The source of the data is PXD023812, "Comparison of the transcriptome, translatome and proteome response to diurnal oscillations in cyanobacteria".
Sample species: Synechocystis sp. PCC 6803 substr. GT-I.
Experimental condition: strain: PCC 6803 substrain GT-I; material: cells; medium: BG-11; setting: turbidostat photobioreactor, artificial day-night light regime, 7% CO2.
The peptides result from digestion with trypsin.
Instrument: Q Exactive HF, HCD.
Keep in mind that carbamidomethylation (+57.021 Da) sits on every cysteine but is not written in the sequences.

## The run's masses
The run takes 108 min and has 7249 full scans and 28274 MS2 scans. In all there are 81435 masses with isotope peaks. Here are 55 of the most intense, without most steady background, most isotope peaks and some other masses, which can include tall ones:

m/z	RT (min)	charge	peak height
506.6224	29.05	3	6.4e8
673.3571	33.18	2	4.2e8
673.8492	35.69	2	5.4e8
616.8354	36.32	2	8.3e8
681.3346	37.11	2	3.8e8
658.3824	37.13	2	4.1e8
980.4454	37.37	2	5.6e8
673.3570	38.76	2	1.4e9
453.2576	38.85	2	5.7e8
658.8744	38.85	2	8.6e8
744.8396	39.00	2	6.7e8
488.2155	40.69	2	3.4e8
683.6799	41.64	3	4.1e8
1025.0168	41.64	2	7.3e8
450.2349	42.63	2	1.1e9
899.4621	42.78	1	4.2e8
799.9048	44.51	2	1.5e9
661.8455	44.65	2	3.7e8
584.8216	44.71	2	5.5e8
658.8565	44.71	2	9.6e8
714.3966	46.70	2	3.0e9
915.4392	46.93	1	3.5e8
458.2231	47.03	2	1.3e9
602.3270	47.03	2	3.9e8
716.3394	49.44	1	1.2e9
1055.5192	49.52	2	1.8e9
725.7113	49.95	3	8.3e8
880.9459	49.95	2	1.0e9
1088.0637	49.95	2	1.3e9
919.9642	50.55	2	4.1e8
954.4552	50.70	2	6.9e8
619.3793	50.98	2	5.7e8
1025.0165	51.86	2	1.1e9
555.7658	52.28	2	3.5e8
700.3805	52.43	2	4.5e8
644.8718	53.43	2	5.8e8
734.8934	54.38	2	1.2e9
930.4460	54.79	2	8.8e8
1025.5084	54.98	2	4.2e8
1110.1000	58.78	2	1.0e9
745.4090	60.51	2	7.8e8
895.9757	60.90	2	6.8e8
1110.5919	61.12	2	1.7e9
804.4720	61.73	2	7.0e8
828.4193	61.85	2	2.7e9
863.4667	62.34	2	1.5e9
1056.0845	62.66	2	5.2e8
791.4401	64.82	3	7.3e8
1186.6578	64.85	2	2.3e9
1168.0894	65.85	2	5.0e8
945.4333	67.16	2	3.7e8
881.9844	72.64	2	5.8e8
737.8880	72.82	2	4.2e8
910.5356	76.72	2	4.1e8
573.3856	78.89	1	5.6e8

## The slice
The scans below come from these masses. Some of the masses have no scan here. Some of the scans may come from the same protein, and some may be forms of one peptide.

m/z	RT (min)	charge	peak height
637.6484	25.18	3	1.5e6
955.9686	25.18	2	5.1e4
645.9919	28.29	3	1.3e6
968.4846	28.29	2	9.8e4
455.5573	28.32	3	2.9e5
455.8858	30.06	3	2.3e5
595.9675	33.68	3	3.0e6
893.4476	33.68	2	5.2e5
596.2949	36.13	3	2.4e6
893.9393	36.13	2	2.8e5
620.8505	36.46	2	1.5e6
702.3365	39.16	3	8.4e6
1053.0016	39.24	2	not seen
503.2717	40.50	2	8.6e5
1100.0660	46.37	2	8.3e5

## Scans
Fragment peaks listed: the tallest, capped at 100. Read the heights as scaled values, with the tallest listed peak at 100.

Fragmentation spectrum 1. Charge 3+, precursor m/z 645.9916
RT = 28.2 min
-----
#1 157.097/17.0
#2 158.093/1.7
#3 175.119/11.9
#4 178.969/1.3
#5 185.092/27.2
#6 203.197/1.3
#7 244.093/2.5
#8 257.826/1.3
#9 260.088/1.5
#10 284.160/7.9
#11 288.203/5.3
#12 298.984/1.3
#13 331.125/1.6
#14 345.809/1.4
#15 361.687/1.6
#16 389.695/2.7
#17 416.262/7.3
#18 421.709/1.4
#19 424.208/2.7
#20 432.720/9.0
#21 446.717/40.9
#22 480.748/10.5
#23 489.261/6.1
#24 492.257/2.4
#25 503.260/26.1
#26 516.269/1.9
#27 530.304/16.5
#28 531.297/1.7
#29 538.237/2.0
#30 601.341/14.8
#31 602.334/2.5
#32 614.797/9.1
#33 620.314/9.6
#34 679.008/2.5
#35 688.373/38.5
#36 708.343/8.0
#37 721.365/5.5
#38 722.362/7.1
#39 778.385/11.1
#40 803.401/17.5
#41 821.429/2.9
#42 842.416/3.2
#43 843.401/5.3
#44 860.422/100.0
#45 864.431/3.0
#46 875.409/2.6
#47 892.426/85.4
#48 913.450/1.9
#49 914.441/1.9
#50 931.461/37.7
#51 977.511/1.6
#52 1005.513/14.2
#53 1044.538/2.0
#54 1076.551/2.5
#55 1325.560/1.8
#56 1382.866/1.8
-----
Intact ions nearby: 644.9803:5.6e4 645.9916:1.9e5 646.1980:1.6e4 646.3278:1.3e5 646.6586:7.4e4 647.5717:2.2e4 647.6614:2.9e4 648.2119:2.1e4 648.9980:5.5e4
Call: [Delta:H(2)C(2)]-SAVAHQTGNLAGDSANQLR
Certainty: 0.85
Ion assignments:
  157.10 a2
  158.09 y1-NH3
  175.12 y1
  185.09 b2
  244.09 AGD internal
  260.09 GDS internal
  284.16 b3
  288.20 y2
  331.13 AGDS internal
  389.70 b8^2
  416.26 y3
  421.71 y8-H2O^2
  446.72 b9^2
  492.26 b5
  503.26 b10^2
  530.30 y4
  601.34 y5
  620.31 b6
  688.37 y6
  721.37 b7
  778.39 b8
  803.40 y7
  842.42 y8-H2O
  843.40 y8-NH3
  860.42 y8
  864.43 a9
  892.43 b9
  913.45 y9-H2O
  914.44 y9-NH3
  931.46 y9
  977.51 a10
  1005.51 b10
  1044.54 y10
  1076.55 b11

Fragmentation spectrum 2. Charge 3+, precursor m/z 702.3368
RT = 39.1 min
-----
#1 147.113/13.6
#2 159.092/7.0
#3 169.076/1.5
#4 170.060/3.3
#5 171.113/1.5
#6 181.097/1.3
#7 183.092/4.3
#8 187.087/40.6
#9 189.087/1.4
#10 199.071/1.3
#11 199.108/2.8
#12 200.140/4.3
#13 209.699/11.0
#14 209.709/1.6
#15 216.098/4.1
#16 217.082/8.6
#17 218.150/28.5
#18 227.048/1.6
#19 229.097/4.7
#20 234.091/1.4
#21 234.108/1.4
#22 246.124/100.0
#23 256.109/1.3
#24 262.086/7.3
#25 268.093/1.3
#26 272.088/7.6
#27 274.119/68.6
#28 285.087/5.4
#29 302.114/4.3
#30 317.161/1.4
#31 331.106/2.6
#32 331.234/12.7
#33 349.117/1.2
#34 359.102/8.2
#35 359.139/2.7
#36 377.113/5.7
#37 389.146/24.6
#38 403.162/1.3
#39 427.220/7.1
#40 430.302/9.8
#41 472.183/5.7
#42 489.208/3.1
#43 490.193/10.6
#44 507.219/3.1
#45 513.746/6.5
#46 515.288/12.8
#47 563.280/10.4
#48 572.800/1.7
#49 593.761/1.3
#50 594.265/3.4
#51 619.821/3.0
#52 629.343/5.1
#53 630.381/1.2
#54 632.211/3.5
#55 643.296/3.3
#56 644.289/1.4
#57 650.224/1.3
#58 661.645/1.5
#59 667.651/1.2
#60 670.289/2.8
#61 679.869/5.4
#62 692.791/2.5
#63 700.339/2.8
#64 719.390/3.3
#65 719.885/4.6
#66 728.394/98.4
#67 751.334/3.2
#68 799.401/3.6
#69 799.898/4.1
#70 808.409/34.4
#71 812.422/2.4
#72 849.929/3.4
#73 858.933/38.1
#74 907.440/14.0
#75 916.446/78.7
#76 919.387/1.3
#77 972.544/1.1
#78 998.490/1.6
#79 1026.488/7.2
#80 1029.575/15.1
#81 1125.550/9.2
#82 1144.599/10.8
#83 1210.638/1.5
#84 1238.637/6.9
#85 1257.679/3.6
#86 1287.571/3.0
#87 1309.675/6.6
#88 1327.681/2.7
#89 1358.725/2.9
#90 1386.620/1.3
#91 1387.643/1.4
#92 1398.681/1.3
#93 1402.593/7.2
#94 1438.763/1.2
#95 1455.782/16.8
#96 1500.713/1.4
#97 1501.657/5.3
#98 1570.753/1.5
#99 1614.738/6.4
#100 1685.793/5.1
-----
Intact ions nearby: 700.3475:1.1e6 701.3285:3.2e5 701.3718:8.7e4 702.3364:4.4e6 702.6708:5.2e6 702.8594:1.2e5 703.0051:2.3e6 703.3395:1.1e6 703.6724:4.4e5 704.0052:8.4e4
Call: SWDTCPTIDGGREAEVLAK
Certainty: 0.99
Ion assignments:
  147.11 y1
  159.09 imm(W)
  171.11 PT-CO internal
  181.10 PT-H2O internal
  189.09 DT-CO internal
  199.07 DT-H2O internal
  199.11 PT internal
  200.14 y2-H2O
  217.08 DT internal
  218.15 y2
  234.09 TC-CO internal
  246.12 a2
  256.11 b2-H2O
  262.09 TC internal
  274.12 b2
  302.11 WD internal
  331.23 y3
  359.10 DTC-H2O internal
  359.14 TCP internal
  377.11 DTC internal
  389.15 b3
  403.16 WDT internal
  427.22 PTID internal
  430.30 y4
  472.18 b4-H2O
  490.19 b4
  515.29 y10^2
  572.80 y11^2
  629.34 y12^2
  630.38 y6
  632.21 b5-H2O
  650.22 b5
  679.87 y13^2
  719.39 y14-H2O^2
  719.89 y14-NH3^2
  728.39 y14^2
  799.40 y15-H2O^2
  799.90 y15-NH3^2
  808.41 y15^2
  849.93 y16-H2O^2
  858.93 y16^2
  907.44 y17-H2O^2
  916.45 y17^2
  972.54 y9
  1029.58 y10
  1144.60 y11
  1257.68 y12
  1358.73 y13
  1438.76 y14-NH3
  1455.78 y14

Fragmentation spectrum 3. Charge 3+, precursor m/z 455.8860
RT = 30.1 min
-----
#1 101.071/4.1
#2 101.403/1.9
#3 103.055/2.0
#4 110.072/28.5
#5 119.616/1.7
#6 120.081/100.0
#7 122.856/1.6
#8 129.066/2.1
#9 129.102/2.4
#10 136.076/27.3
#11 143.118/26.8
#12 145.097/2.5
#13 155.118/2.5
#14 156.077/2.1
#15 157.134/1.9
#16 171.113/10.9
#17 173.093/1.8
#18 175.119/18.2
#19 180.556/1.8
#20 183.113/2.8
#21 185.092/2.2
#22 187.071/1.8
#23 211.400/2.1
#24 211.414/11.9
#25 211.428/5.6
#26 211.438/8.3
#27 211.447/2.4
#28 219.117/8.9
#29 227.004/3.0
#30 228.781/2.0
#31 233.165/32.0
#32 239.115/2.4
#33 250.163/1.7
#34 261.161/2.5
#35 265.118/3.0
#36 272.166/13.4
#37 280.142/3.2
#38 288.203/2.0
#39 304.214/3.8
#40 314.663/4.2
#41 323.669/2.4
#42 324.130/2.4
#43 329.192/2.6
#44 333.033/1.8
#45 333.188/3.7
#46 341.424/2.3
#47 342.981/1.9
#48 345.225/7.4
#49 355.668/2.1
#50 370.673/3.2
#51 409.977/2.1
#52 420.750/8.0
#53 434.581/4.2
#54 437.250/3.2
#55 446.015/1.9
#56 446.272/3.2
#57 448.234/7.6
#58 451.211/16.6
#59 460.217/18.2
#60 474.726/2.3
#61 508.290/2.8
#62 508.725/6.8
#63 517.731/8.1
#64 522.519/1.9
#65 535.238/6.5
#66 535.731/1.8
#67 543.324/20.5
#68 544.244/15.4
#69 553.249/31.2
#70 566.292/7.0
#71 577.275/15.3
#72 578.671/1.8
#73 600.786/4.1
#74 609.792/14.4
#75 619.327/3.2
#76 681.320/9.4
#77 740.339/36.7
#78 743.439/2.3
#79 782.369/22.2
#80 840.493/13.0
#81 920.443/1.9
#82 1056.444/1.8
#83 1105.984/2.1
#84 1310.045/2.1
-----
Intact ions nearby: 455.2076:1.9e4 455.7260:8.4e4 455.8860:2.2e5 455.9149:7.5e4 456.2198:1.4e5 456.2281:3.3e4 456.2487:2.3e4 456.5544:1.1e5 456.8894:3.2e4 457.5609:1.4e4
Call: FLADHTN[Deamidated]EYVR
Certainty: 0.99
Ion assignments:
  110.07 imm(H)
  120.08 imm(F)
  136.08 imm(Y)
  175.12 y1
  187.07 AD internal
  233.17 a2
  239.12 HT internal
  261.16 b2
  324.13 ADH internal
  437.25 y3
  451.21 y7-H2O^2
  460.22 y7^2
  508.73 y8-H2O^2
  517.73 y8^2
  544.24 y9-H2O^2
  553.25 y9^2
  566.29 y4
  600.79 y10-H2O^2
  609.79 y10^2
  681.32 y5
  782.37 y6

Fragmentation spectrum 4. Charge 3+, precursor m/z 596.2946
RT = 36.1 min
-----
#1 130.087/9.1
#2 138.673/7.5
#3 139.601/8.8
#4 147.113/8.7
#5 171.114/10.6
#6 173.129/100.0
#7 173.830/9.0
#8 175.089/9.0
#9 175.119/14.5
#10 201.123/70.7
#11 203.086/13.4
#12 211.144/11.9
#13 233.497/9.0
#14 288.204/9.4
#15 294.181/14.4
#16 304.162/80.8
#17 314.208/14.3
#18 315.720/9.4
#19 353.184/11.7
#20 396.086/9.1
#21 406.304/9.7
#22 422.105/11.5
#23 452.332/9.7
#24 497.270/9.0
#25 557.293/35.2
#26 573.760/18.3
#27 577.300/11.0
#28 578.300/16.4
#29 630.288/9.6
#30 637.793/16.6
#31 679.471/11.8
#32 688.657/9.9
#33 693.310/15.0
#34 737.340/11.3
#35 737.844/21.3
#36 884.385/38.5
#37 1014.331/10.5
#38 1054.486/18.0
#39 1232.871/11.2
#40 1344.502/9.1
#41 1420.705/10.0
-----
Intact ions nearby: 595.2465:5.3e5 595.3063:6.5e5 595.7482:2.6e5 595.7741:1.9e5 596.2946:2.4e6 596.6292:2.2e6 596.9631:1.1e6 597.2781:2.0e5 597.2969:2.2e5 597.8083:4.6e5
Call: SLLAQGYGIGAEHAN[Deamidated]ER
Certainty: 0.90
Ion assignments:
  171.11 GI internal
  173.13 a2
  175.12 y1
  201.12 b2
  304.16 y2
  314.21 b3
  637.79 y12^2
  693.31 y13-NH3^2
  737.34 y14^2
  884.39 y8
  1054.49 y10

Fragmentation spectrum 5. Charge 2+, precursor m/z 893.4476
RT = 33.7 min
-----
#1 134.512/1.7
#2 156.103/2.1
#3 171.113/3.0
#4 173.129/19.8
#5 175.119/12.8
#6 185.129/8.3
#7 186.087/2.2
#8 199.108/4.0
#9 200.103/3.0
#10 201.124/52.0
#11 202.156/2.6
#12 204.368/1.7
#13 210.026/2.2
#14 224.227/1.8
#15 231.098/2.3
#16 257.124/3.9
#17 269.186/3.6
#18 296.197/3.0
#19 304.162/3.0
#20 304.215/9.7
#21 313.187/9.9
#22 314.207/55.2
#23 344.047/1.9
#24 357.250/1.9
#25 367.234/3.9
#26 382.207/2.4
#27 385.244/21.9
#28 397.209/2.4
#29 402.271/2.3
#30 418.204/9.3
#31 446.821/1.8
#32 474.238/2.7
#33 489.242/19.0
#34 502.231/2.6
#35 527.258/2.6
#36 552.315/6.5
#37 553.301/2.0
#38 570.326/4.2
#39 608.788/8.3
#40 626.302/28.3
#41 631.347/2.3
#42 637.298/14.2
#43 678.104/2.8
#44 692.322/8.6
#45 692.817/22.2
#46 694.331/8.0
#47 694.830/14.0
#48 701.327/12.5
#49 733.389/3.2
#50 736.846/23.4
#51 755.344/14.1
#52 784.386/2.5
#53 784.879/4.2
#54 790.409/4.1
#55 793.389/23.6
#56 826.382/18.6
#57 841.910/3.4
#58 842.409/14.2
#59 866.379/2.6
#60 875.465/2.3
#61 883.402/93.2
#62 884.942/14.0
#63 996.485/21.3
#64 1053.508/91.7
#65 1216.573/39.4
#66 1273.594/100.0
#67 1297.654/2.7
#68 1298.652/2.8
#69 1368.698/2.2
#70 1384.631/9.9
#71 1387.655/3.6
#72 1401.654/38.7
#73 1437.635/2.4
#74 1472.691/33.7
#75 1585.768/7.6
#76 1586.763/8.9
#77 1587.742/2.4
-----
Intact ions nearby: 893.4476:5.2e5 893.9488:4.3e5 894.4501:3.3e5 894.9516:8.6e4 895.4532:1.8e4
Against scan 4, the neutral mass is about 0.98 Da lighter. Shared peaks include scan 4's b2, b3, y1 and y2. Moved by the same mass, divided by the ion's charge: that scan's y8 to 883.40, y10 to 1053.51, y12^2 to 637.30, y14^2 to 736.85.
Call: SLLAQGYGIGAEHANER
Certainty: 0.99
Ion assignments:
  171.11 GI internal
  173.13 a2
  175.12 y1
  185.13 LA internal
  186.09 QG internal
  200.10 AQ internal
  201.12 b2
  257.12 AQG internal
  296.20 b3-H2O
  304.16 y2
  313.19 LAQ internal
  314.21 b3
  357.25 a4
  367.23 b4-H2O
  385.24 b4
  418.20 y3
  489.24 y4
  527.26 y10^2
  552.32 b6-H2O
  553.30 b6-NH3
  570.33 b6
  608.79 y11^2
  626.30 y5
  637.30 y12^2
  692.32 y13-H2O^2
  692.82 y13-NH3^2
  701.33 y13^2
  733.39 b7
  736.85 y14^2
  755.34 y6
  784.39 y15-H2O^2
  784.88 y15-NH3^2
  790.41 b8
  793.39 y15^2
  826.38 y7
  866.38 y8-NH3
  883.40 y8
  884.94 precursor-NH3^2
  996.49 y9
  1053.51 y10
  1216.57 y11
  1273.59 y12
  1297.65 b13
  1298.65 b13 iso1
  1368.70 b14
  1384.63 y13-NH3
  1401.65 y13
  1472.69 y14
  1585.77 y15
  1586.76 y15 iso1

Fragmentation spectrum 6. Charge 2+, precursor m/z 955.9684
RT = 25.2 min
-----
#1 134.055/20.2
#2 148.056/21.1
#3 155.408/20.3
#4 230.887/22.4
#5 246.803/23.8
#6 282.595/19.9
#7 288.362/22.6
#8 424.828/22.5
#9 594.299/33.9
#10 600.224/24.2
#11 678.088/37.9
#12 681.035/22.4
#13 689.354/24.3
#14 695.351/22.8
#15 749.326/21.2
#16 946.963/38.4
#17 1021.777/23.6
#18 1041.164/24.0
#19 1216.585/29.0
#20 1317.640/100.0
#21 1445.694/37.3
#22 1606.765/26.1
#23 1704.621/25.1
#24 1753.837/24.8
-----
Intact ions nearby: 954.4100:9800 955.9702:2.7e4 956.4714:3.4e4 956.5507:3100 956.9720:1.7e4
Call: SAVAHQTGNLAGDSAN[Deamidated]QLR
Certainty: 0.40
Competing matches: SAVAHQTGNLAGDSANQ[Deamidated]LR (0.10)
Too few site-determining ions to place the modification firmly.
Ion assignments (best match):
  594.30 b6
  689.35 y6
  695.35 b7
  946.96 precursor-H2O^2
  1216.59 y12
  1317.64 y13
  1445.69 y14

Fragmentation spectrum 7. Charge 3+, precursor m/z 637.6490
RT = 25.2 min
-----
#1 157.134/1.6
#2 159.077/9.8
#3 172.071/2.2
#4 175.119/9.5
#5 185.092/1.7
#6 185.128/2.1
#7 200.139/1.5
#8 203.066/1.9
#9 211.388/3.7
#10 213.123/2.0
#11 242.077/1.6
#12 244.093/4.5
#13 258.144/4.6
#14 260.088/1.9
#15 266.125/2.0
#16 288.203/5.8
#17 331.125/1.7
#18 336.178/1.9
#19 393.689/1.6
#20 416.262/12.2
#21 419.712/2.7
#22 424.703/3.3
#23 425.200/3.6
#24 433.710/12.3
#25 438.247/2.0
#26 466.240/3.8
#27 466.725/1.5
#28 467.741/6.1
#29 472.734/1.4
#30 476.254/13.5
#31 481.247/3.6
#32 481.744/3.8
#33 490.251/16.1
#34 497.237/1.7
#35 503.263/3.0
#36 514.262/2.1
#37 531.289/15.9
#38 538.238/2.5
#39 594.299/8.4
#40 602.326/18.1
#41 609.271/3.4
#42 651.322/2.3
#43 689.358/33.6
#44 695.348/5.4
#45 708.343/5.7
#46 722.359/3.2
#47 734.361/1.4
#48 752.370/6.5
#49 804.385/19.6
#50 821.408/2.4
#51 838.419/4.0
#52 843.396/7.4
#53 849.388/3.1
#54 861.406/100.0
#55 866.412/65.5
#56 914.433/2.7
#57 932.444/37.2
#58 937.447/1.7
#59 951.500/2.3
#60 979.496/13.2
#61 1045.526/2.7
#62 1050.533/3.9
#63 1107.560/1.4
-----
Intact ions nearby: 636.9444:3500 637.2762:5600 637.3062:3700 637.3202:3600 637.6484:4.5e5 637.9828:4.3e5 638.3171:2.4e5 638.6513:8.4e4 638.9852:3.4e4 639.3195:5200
Compared with scan 1, this peptide measures about 25.03 Da lighter. Shared peaks include that scan's y1, y2 and y3.
Call: SAVAHQTGNLAGDSAN[Deamidated]QLR
Certainty: 0.95
Ion assignments:
  157.13 LA-CO internal
  159.08 b2
  172.07 GN internal
  175.12 y1
  185.13 LA internal
  203.07 DS internal
  242.08 GDS-H2O internal
  244.09 N[Deamidated]Q internal
  258.14 b3
  260.09 GDS internal
  266.13 HQ internal
  288.20 y2
  331.13 AGDS internal
  336.18 y6-H2O^2
  393.69 y7-H2O^2
  416.26 y3
  424.70 b9-H2O^2
  425.20 b9-NH3^2
  433.71 b9^2
  438.25 a5
  466.24 b5
  466.73 y9^2
  481.25 b10-H2O^2
  481.74 b10-H2O^2 iso1
  490.25 b10^2
  514.26 y4-NH3
  531.29 y4
  594.30 b6
  602.33 y5
  689.36 y6
  695.35 b7
  734.36 b8-H2O
  752.37 b8
  804.39 y7
  838.42 a9
  843.40 y8-H2O
  849.39 b9-NH3
  861.41 y8
  866.41 b9
  914.43 y9-H2O
  932.44 y9
  951.50 a10
  979.50 b10
  1045.53 y10
  1050.53 b11
  1107.56 b12

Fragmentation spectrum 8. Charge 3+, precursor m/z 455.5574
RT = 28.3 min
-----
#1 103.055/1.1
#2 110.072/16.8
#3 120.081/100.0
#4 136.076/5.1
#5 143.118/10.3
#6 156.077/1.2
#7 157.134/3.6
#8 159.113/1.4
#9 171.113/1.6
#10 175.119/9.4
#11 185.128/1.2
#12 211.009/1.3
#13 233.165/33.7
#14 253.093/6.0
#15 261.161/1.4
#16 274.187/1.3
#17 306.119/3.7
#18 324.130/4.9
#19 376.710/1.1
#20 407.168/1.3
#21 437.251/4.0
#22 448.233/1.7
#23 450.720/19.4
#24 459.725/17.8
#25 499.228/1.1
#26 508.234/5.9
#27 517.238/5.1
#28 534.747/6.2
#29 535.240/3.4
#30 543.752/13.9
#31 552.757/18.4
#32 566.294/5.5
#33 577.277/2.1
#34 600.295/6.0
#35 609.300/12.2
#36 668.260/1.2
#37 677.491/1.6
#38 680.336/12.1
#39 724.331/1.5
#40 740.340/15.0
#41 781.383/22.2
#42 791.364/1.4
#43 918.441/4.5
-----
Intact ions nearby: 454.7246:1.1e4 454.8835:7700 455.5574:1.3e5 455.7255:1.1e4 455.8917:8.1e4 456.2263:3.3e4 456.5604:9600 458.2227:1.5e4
Relative to scan 3, the neutral mass is about 0.99 Da lighter. The peaks in common include that scan's b2, y1, y3 and y4. Moved by the same mass, divided by the ion's charge: scan 3's y5 to 680.34, y6 to 781.38, y7^2 to 459.73, y8^2 to 517.24, y9^2 to 552.76.
Call: FLADHTNEYVR
Certainty: 0.99
Ion assignments:
  110.07 imm(H)
  120.08 imm(F)
  136.08 imm(Y)
  157.13 LA-CO internal
  175.12 y1
  185.13 LA internal
  233.17 a2
  253.09 DH internal
  261.16 b2
  274.19 y2
  324.13 ADH internal
  437.25 y3
  450.72 y7-H2O^2
  459.73 y7^2
  508.23 y8-H2O^2
  517.24 y8^2
  543.75 y9-H2O^2
  552.76 y9^2
  566.29 y4
  600.30 y10-H2O^2
  609.30 y10^2
  680.34 y5
  781.38 y6
  918.44 y7

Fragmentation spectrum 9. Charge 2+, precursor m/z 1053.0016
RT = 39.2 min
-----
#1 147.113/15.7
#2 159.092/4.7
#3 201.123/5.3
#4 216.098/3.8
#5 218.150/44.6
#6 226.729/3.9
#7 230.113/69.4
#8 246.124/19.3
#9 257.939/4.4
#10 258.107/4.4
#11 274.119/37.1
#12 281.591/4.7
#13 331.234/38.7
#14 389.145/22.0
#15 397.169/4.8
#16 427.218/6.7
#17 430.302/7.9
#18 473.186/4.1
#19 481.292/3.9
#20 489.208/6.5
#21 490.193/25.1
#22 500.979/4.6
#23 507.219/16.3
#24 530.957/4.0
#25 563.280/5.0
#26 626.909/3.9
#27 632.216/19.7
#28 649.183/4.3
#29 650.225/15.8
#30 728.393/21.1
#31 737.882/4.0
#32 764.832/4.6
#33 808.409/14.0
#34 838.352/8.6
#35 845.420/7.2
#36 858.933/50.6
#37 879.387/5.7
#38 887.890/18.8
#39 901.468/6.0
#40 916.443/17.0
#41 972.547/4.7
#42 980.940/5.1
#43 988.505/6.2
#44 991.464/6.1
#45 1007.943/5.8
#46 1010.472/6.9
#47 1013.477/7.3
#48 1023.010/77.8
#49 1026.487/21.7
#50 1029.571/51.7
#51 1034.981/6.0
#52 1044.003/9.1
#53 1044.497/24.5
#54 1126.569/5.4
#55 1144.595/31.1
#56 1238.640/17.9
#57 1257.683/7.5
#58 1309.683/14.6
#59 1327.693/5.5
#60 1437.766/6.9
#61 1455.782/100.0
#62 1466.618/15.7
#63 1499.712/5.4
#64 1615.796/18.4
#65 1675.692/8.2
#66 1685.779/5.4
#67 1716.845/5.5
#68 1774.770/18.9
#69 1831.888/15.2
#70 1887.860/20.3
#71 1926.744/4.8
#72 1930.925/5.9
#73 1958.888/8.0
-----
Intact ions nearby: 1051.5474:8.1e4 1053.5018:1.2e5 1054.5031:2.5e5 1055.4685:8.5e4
The same neutral mass as scan 2, at another charge and at about the same time. Shared peaks include that scan's y10, y11, y12, y14, y14^2, y15^2, y16^2 and y17^2.
Call: SWDTCPTIDGGREAEVLAK
Certainty: 0.99
Ion assignments:
  147.11 y1
  159.09 imm(W)
  201.12 y2-NH3
  218.15 y2
  246.12 a2
  274.12 b2
  331.23 y3
  389.15 b3
  427.22 PTID internal
  430.30 y4
  490.19 b4
  632.22 b5-H2O
  650.23 b5
  728.39 y14^2
  764.83 b14-H2O^2
  808.41 y15^2
  838.35 b15^2
  858.93 y16^2
  887.89 b16^2
  916.44 y17^2
  972.55 y9
  1029.57 y10
  1044.00 precursor-H2O^2
  1044.50 precursor-NH3^2
  1144.60 y11
  1257.68 y12
  1437.77 y14-H2O
  1455.78 y14
  1615.80 y15
  1675.69 b15
  1716.85 y16
  1774.77 b16
  1831.89 y17
  1887.86 b17
  1958.89 b18

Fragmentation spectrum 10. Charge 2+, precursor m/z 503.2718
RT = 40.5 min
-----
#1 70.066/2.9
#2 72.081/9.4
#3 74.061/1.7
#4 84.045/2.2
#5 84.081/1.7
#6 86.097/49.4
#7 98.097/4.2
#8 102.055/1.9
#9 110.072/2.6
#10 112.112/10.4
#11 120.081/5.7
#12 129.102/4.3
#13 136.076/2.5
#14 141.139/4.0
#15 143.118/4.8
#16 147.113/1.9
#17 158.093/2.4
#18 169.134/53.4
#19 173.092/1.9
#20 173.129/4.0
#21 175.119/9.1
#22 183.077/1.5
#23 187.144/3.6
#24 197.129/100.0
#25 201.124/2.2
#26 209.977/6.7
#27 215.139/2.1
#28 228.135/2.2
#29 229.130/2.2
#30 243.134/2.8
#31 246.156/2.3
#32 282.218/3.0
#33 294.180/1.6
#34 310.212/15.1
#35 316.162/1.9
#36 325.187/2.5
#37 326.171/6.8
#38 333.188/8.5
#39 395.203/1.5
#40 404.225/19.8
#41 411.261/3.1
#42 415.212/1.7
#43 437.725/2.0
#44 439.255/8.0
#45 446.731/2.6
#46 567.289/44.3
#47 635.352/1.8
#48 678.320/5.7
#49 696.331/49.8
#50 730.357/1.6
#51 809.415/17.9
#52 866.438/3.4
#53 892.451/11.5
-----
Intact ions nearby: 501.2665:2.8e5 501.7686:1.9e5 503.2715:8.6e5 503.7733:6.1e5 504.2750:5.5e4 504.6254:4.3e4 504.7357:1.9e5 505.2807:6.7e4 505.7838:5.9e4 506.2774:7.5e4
Call: [Delta:H(2)C(2)]-IGLEYASAR
Certainty: 0.85
Ion assignments:
  84.05 imm(E-H2O)
  86.10 imm(L/I)
  102.06 imm(E)
  112.11 a1
  136.08 imm(Y)
  158.09 y1-NH3
  169.13 a2
  175.12 y1
  197.13 b2
  215.14 LE-CO internal
  229.13 y2-NH3
  243.13 LE internal
  246.16 y2
  282.22 a3
  310.21 b3
  316.16 y3-NH3
  333.19 y3
  404.23 y4
  411.26 a4
  439.26 b4
  567.29 y5
  678.32 y6-H2O
  696.33 y6
  809.42 y7
  866.44 y8

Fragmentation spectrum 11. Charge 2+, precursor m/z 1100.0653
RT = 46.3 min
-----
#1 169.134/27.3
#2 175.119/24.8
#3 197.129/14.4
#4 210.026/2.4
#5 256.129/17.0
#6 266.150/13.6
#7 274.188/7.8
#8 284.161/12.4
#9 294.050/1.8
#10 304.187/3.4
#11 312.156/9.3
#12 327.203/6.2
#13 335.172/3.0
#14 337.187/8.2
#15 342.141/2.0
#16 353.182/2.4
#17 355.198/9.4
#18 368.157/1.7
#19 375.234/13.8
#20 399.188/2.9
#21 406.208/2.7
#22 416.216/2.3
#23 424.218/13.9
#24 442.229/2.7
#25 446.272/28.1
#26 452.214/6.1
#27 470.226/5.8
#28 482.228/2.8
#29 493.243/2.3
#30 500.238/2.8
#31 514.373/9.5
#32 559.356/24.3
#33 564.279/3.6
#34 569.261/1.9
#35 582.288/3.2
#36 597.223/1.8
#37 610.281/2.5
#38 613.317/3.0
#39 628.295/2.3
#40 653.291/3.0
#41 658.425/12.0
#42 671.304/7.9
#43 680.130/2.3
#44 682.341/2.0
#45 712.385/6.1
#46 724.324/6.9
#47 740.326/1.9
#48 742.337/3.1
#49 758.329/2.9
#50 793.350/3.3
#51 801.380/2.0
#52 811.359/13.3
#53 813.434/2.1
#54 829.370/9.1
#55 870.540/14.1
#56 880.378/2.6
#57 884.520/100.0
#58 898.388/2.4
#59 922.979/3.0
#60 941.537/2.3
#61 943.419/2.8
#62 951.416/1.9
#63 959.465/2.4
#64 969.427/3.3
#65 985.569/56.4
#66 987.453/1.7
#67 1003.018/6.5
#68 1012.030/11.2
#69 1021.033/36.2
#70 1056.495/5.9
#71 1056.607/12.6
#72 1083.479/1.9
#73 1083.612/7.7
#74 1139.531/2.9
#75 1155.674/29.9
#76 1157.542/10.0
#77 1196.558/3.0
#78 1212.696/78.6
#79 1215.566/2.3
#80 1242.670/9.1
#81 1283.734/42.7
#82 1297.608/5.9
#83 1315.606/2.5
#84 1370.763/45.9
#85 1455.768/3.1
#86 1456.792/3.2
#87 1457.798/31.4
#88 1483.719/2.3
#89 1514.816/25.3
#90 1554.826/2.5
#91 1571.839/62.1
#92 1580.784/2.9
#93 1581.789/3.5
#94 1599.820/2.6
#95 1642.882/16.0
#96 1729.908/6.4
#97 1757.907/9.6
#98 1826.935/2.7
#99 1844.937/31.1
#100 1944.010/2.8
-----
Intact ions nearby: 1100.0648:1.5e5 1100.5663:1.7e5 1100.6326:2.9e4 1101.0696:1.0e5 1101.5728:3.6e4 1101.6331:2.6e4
Call: SAPVS[Formyl]SAGGSSAGGLTPEVIATVR
Certainty: 0.75
Competing matches: SAPVSS[Formyl]AGGSSAGGLTPEVIATVR (0.15)
Too few site-determining ions to place the modification firmly.
Ion assignments (best match):
  169.13 PV-CO internal
  175.12 y1
  197.13 PV internal
  256.13 b3
  274.19 y2
  312.16 PVS[Formyl] internal
  327.20 a4
  337.19 b4-H2O
  355.20 b4
  375.23 y3
  399.19 PVS[Formyl]S internal
  442.23 a5
  446.27 y4
  452.21 b5-H2O
  470.23 b5
  559.36 y5
  610.28 b7-H2O
  628.30 b7
  658.43 y6
  724.32 b9-H2O
  742.34 b9
  801.38 a10
  811.36 b10-H2O
  813.43 y18-NH3^2
  829.37 b10
  884.52 y8
  898.39 b11-H2O
  922.98 y20^2
  969.43 b12-H2O
  985.57 y9
  1012.03 y22-H2O^2
  1021.03 y22^2
  1083.48 b14-H2O
  1155.67 y11
  1196.56 b15-H2O
  1212.70 y12
  1283.73 y13
  1297.61 b16-H2O
  1315.61 b16
  1370.76 y14
  1457.80 y15
  1514.82 y16
  1554.83 y17-NH3
  1571.84 y17
  1642.88 y18
  1729.91 y19
  1826.94 y20-H2O
  1844.94 y20
  1944.01 y21

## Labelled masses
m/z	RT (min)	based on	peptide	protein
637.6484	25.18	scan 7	SAVAHQTGNLAGDSAN[Deamidated]QLR	ccmM
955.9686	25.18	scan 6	SAVAHQTGNLAGDSAN[Deamidated]QLR (only a guess)	ccmM, if the peptide is right
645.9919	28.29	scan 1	[Delta:H(2)C(2)]-SAVAHQTGNLAGDSANQLR	ccmM
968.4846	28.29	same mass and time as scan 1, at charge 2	[Delta:H(2)C(2)]-SAVAHQTGNLAGDSANQLR	ccmM
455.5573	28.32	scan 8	FLADHTNEYVR	ccmM
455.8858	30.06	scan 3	FLADHTN[Deamidated]EYVR	ccmM
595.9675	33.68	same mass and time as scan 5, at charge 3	SLLAQGYGIGAEHANER	ccmM
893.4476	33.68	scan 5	SLLAQGYGIGAEHANER	ccmM
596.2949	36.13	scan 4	SLLAQGYGIGAEHAN[Deamidated]ER	ccmM
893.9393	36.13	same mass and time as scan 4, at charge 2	SLLAQGYGIGAEHAN[Deamidated]ER	ccmM
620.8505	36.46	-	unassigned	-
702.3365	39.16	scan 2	SWDTCPTIDGGREAEVLAK	ccmM
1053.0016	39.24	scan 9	SWDTCPTIDGGREAEVLAK	ccmM
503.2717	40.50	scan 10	[Delta:H(2)C(2)]-IGLEYASAR	ccmM
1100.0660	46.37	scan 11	SAPVS[Formyl]SAGGSSAGGLTPEVIATVR (site uncertain)	ccmM

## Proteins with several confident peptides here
- Scans 1, 2, 3, 4, 5, 7, 8, 9, 10 and 11: 6 peptides of Carboxysome assembly protein CcmM (ccmM, P72758). These scans cover residues 253-269, 352-370, 379-387, 415-425, 464-487 and 510-528 of its 687 residues. Scan 6 may belong here too.